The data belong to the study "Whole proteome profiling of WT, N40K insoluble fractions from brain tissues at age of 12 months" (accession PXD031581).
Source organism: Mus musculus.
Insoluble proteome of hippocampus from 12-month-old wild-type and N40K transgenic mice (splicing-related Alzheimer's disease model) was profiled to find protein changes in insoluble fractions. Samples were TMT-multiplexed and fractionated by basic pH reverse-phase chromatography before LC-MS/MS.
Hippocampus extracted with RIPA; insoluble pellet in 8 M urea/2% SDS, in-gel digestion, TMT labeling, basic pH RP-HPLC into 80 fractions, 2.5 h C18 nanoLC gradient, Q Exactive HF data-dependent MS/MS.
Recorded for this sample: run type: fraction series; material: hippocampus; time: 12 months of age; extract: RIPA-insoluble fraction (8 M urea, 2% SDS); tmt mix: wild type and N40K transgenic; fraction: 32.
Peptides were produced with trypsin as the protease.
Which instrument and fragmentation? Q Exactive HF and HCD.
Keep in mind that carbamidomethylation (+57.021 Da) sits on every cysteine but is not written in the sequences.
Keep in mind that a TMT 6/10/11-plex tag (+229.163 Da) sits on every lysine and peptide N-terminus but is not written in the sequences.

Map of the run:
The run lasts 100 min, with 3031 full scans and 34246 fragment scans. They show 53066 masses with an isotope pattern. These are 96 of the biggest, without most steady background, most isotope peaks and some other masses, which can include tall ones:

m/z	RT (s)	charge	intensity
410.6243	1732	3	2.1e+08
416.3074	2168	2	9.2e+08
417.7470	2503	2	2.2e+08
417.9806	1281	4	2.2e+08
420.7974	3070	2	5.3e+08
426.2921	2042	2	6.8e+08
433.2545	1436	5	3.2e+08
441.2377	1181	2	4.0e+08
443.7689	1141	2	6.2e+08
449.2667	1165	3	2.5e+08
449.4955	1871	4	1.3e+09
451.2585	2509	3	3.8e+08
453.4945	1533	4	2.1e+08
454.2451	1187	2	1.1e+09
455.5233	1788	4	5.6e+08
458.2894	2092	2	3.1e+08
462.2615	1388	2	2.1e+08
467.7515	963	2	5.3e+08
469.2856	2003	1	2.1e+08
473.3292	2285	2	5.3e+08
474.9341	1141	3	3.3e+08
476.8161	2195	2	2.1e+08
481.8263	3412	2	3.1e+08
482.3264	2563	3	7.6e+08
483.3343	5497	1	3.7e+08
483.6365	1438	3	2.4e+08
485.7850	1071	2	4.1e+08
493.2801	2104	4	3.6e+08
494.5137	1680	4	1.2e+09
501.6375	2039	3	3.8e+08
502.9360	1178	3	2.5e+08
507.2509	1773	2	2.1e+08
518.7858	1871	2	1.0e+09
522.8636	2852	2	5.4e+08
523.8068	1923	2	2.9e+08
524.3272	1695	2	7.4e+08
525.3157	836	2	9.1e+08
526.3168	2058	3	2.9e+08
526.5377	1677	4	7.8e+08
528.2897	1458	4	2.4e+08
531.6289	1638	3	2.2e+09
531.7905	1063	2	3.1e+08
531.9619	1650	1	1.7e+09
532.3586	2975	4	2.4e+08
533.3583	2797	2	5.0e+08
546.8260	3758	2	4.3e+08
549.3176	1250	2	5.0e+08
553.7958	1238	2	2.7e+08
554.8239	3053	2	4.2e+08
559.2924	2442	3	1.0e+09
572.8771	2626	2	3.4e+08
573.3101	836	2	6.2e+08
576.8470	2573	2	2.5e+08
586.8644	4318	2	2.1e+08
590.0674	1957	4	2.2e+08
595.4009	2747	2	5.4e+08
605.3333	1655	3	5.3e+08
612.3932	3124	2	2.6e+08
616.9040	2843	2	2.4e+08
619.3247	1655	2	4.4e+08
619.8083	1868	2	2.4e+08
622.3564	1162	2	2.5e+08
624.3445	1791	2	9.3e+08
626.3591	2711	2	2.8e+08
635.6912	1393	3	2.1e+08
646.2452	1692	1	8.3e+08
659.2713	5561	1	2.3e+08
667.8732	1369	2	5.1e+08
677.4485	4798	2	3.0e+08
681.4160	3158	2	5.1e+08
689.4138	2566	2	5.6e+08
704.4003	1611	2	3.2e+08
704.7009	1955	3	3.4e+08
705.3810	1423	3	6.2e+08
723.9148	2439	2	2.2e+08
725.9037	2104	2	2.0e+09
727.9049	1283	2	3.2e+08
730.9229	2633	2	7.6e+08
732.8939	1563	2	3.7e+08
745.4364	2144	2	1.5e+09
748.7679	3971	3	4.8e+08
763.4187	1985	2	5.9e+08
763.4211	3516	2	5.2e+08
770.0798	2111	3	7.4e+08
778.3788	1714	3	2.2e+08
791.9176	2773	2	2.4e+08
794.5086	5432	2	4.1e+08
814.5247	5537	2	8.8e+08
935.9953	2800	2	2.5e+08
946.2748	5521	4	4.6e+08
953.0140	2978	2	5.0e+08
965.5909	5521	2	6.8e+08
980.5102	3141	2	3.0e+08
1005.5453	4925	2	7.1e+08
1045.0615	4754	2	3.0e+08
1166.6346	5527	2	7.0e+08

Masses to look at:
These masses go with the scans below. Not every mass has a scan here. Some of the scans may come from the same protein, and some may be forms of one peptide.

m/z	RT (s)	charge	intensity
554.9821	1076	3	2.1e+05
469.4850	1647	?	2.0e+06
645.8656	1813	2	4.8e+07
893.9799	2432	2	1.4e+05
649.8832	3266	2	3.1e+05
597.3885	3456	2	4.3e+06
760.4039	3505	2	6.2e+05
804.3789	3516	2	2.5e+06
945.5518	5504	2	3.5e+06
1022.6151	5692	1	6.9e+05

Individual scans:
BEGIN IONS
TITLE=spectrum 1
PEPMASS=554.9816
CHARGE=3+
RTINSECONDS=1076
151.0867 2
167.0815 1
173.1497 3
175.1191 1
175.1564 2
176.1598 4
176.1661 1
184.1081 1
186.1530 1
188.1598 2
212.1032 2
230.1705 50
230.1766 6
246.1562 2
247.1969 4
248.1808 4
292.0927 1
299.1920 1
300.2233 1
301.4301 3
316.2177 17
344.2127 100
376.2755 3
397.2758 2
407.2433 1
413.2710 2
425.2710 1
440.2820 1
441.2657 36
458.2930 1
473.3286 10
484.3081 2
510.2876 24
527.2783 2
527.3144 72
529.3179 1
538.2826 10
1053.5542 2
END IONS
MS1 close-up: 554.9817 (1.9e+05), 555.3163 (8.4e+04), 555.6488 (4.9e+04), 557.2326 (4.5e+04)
Putative peptide: PRQETPDHPK
Confidence: low, 40%
Close rivals: other (low, 60%)
Assigned peaks: 230.1705 tag ion, 376.2755 y1, 473.3286 y2, 527.2783 b7++, 1053.5542 b7

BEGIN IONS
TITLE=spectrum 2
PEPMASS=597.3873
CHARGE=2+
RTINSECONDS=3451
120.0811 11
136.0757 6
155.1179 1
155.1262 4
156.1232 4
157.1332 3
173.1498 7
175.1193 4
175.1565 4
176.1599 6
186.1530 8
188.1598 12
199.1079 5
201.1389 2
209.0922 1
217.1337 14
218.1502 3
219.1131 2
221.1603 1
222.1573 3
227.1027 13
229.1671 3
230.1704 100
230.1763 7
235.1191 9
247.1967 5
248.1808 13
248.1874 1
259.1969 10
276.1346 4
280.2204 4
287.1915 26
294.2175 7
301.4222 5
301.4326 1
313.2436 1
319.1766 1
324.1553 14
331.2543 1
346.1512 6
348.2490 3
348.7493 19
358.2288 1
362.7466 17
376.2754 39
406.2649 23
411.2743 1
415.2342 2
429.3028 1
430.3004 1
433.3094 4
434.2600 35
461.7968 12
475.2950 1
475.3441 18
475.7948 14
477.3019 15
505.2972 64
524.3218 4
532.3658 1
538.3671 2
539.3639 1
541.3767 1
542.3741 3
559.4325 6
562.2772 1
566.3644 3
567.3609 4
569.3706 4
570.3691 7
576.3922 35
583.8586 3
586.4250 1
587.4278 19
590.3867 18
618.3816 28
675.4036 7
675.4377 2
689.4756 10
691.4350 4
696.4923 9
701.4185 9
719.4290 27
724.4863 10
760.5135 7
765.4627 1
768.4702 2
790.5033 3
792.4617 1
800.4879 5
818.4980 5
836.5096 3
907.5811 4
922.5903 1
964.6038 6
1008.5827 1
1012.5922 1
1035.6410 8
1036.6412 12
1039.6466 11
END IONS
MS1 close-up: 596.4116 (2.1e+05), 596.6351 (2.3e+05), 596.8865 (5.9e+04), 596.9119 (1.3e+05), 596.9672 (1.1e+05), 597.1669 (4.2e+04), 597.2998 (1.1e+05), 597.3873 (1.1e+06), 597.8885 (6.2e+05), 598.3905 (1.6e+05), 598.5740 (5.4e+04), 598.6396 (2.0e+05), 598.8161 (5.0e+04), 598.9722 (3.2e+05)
Putative peptide: GFAITVK
Confidence: high, 99%
Assigned peaks: 120.0811 imm. F, 219.1131 FA internal, 230.1704 tag ion, 259.1969 a1, 287.1915 b1, 376.2754 y1, 406.2649 a2, 434.2600 b2, 475.3441 y2, 477.3019 a3, 505.2972 b3, 576.3922 y3, 590.3867 a4, 618.3816 b4, 689.4756 y4, 691.4350 a5, 701.4185 b5-H2O, 719.4290 b5, 760.5135 y5, 790.5033 a6, 800.4879 b6-H2O, 818.4980 b6, 907.5811 y6

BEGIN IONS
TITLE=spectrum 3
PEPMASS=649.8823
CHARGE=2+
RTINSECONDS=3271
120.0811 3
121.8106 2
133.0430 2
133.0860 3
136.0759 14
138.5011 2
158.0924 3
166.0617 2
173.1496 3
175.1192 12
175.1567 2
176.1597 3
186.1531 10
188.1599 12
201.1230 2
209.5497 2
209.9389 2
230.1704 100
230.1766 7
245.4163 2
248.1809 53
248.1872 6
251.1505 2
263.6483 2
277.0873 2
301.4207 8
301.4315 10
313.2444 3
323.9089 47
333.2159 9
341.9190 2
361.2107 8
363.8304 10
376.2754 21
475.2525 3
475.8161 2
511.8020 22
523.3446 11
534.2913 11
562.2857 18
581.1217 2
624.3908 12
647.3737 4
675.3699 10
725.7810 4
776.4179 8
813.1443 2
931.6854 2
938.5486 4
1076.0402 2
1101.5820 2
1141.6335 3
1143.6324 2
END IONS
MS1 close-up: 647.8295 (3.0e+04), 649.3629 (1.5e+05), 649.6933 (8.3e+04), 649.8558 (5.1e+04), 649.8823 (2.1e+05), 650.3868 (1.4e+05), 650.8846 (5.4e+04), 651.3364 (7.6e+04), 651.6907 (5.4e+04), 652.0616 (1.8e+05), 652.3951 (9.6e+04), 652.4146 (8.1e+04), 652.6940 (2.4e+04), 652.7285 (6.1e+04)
Putative peptide: MNSLTFK
Confidence: high, 99%
Assigned peaks: 120.0811 imm. F, 230.1704 tag ion, 333.2159 a1, 361.2107 b1, 376.2754 y1, 475.2525 b2, 523.3446 y2, 534.2913 a3, 562.2857 b3, 624.3908 y3, 647.3737 a4, 675.3699 b4, 776.4179 b5, 938.5486 y6

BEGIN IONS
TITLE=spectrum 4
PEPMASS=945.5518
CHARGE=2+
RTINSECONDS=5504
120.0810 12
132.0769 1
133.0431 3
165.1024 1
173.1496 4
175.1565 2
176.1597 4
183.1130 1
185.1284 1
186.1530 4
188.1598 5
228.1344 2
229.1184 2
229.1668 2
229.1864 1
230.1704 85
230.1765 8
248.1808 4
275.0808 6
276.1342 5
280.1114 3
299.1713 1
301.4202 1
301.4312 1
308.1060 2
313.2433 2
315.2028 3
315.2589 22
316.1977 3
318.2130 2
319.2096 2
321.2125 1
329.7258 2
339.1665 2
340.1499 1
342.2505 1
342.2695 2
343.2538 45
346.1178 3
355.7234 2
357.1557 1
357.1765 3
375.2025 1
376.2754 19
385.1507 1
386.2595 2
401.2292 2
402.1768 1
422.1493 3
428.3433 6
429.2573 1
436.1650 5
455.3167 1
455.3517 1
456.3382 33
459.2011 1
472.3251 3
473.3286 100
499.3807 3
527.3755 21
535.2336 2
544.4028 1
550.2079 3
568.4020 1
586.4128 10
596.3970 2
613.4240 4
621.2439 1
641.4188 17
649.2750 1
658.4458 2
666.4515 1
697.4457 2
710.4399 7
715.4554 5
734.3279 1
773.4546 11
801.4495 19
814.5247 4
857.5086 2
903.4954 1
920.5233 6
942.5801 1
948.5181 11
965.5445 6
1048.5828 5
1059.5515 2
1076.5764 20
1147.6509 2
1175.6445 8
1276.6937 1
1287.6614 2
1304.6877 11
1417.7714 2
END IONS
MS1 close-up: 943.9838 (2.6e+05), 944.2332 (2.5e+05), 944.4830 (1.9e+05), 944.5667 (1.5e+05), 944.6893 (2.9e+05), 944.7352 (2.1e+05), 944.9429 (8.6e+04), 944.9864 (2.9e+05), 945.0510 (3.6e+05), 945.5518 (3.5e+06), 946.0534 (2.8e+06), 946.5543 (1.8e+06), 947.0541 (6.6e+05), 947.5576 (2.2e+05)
Putative peptide: LLANCFQVEIPK
Confidence: high, 99%
Assigned peaks: 120.0810 imm. F, 133.0431 imm. C(cam), 185.1284 LA internal, 228.1344 QV internal, 229.1184 VE internal, 230.1704 tag ion, 275.0808 NC internal, 276.1342 FQ internal, 280.1114 CF-CO internal, 299.1713 LAN internal, 308.1060 CF internal, 315.2589 a1, 339.1665 QVE-H2O internal, 343.2538 b1, 346.1178 ANC internal, 357.1765 QVE internal, 375.2025 FQV internal, 376.2754 y1, 422.1493 NCF internal, 428.3433 a2, 436.1650 CFQ internal, 455.3167 y2-H2O, 456.3382 b2, 459.2011 LANC internal, 473.3286 y2, 499.3807 a3, 527.3755 b3, 535.2336 CFQV internal, 550.2079 NCFQ internal, 568.4020 y3-H2O, 586.4128 y3, 613.4240 a4, 641.4188 b4, 697.4457 y4-H2O, 715.4554 y4, 773.4546 a5, 801.4495 b5, 814.5247 y5, 920.5233 a6, 942.5801 y6, 948.5181 b6, 1048.5828 a7, 1059.5515 b7-NH3, 1076.5764 b7, 1147.6509 a8, 1175.6445 b8, 1276.6937 a9, 1287.6614 b9-NH3, 1304.6877 b9, 1417.7714 b10

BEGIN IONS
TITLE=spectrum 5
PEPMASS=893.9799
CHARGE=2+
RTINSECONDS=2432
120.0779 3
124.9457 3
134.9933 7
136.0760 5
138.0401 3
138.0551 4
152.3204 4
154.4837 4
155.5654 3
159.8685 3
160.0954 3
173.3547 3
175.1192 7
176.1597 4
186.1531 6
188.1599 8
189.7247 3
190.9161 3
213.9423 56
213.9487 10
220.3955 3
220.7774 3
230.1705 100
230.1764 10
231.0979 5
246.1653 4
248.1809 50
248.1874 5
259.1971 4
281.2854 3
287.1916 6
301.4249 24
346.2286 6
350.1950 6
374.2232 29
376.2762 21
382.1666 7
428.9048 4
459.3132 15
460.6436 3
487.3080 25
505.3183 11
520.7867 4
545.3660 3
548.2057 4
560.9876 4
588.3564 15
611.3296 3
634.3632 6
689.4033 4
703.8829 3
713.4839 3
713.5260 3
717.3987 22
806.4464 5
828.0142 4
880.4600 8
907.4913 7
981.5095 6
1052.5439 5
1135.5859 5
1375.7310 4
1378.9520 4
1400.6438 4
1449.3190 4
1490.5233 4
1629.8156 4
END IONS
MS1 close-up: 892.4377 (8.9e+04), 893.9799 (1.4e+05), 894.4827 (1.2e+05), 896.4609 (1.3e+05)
Putative peptide: GSITEYTATEEK
Confidence: high, 99%
Assigned peaks: 136.0760 imm. Y, 230.1705 tag ion, 259.1971 a1, 287.1916 b1, 346.2286 a2, 374.2232 b2, 376.2762 y1, 459.3132 a3, 487.3080 b3, 505.3183 y2, 588.3564 b4, 634.3632 y3, 689.4033 a5, 717.3987 b5, 806.4464 y5, 880.4600 b6, 907.4913 y6, 981.5095 b7, 1052.5439 b8, 1135.5859 b9-H2O

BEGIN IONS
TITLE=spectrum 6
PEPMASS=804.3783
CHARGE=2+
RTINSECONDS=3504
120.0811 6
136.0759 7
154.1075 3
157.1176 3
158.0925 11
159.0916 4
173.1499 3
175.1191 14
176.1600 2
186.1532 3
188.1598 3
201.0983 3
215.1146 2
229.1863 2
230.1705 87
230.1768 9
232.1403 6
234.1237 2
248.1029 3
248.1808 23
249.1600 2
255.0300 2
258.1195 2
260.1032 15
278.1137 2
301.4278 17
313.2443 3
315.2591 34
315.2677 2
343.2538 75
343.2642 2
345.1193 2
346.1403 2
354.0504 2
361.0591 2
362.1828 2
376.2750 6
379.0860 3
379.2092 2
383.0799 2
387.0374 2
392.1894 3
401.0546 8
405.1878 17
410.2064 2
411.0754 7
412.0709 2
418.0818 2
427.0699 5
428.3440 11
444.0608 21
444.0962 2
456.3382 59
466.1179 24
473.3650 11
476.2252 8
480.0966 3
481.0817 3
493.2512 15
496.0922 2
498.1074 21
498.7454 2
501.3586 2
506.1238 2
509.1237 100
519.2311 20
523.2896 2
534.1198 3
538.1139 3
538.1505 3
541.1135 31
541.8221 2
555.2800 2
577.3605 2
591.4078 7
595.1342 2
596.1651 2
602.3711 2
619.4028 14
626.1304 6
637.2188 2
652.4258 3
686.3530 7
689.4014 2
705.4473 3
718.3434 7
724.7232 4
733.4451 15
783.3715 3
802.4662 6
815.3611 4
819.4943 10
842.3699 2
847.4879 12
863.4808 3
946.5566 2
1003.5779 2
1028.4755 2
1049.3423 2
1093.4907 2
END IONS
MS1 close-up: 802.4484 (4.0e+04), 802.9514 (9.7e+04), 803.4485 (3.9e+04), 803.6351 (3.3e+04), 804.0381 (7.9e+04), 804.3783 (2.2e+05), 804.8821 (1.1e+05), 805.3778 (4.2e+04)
Putative peptide: none found

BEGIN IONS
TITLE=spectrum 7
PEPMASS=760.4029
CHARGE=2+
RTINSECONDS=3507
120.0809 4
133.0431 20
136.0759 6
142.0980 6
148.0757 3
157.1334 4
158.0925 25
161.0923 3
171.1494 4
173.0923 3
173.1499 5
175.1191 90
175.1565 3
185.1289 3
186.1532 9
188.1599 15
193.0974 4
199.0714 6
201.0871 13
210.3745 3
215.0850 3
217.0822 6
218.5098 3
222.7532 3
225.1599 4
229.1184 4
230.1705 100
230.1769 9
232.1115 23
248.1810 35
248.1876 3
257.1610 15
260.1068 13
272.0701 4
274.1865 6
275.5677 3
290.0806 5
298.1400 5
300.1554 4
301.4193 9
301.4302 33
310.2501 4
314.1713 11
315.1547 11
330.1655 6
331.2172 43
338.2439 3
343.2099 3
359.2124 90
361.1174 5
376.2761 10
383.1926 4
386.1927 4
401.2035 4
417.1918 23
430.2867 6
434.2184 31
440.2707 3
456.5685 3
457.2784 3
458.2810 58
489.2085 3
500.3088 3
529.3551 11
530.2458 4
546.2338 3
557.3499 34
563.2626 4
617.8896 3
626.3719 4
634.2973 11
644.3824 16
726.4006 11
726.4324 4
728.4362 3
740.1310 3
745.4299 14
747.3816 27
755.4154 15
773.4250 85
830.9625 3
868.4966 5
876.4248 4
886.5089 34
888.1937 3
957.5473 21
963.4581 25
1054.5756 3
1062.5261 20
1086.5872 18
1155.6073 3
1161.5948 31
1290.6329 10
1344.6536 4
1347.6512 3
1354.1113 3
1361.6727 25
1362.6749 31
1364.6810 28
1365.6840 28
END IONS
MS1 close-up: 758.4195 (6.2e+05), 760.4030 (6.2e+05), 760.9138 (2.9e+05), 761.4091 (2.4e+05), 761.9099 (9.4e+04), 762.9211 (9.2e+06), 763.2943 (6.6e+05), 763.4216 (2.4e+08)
Putative peptide: EVVSELAECVR
Confidence: high, 99%
Assigned peaks: 133.0431 imm. C(cam), 157.1334 LA-CO internal, 158.0925 y1-NH3, 173.0923 AE-CO internal, 175.1191 y1, 185.1289 LA internal, 199.0714 SE-H2O internal, 201.0871 AE internal, 217.0822 SE internal, 230.1705 tag ion, 232.1115 CV-CO internal, 257.1610 y2-NH3, 260.1068 CV internal, 272.0701 EC-H2O internal, 274.1865 y2, 290.0806 EC internal, 314.1713 ELA internal, 330.1655 SEL internal, 331.2172 a1, 359.2124 b1, 361.1174 AEC internal, 401.2035 SELA internal, 417.1918 y3-NH3, 430.2867 a2, 434.2184 y3, 440.2707 b2-H2O, 458.2810 b2, 529.3551 a3, 546.2338 y4-NH3, 557.3499 b3, 563.2626 y4, 626.3719 b4-H2O, 634.2973 y5, 644.3824 b4, 745.4299 a5, 747.3816 y6, 755.4154 b5-H2O, 773.4250 b5, 868.4966 b6-H2O, 876.4248 y7, 886.5089 b6, 957.5473 b7, 963.4581 y8, 1062.5261 y9, 1086.5872 b8, 1161.5948 y10

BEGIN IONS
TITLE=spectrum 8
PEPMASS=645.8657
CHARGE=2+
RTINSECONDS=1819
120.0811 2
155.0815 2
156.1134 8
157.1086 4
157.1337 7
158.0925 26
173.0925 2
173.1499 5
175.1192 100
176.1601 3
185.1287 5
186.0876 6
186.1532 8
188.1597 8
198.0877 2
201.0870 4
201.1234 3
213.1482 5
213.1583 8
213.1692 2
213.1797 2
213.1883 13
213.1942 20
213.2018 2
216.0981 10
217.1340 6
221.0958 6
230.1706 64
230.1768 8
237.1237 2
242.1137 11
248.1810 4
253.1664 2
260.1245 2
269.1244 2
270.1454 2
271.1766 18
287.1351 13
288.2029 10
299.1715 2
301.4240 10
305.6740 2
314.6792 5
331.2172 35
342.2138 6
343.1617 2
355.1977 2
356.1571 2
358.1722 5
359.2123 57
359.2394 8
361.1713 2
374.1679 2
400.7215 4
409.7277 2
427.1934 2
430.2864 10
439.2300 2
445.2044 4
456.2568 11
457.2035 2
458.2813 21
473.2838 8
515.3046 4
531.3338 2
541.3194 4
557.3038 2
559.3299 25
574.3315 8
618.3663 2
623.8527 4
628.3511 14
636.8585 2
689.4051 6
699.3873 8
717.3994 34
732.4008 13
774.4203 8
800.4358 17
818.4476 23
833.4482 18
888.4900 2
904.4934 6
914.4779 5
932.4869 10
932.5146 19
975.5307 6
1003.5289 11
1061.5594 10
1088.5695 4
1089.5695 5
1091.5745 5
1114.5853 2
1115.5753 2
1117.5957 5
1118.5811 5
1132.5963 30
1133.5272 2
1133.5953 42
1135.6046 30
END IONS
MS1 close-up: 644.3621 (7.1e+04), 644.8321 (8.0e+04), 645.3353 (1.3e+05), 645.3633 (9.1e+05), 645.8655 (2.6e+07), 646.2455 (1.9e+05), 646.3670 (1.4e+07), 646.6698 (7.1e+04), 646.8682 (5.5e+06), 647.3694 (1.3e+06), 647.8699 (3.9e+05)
Putative peptide: EVTSATNALR
Confidence: high, 99%
Assigned peaks: 155.0815 AT-H2O internal, 157.1086 y1-H2O, 157.1337 AL-CO internal, 158.0925 y1-NH3, 173.0925 AT internal, 175.1192 y1, 185.1287 AL internal, 186.0876 NA internal, 198.0877 TN-H2O internal, 201.1234 VT internal, 216.0981 TN internal, 230.1706 tag ion, 242.1137 TSA-H2O internal, 260.1245 TSA internal, 269.1244 ATN-H2O internal, 271.1766 y2-NH3, 287.1351 ATN internal, 288.2029 y2, 299.1715 NAL internal, 331.2172 a1, 342.2138 y3-NH3, 358.1722 ATNA internal, 359.2123 b1, 359.2394 y3, 361.1713 TSAT internal, 374.1679 SATN internal, 430.2864 a2, 456.2568 y4-NH3, 458.2813 b2, 473.2838 y4, 531.3338 a3, 541.3194 b3-H2O, 557.3038 y5-NH3, 559.3299 b3, 574.3315 y5, 628.3511 b4-H2O, 636.8585 p-H2O++, 689.4051 a5, 699.3873 b5-H2O, 717.3994 b5, 732.4008 y7, 800.4358 b6-H2O, 818.4476 b6, 833.4482 y8, 904.4934 a7, 914.4779 b7-H2O, 932.4869 b7, 932.5146 y9, 975.5307 a8, 1003.5289 b8

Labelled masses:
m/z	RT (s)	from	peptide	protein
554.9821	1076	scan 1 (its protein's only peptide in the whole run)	PRQETPDHPK (only a guess)	Dgkg, if the peptide is right (rests on one peptide)
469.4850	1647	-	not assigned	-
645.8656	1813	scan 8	EVTSATNALR	Snrpa
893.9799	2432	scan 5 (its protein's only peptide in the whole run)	GSITEYTATEEK	Bnip2 (rests on one peptide)
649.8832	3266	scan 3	MNSLTFK	Dock7
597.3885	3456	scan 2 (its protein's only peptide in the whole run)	GFAITVK	Agpat4 (rests on one peptide)
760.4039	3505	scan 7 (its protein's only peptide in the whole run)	EVVSELAECVR	Gemin4 (rests on one peptide)
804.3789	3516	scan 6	not assigned	-
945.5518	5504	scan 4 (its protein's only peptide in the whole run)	LLANCFQVEIPK	Ago3 (rests on one peptide)
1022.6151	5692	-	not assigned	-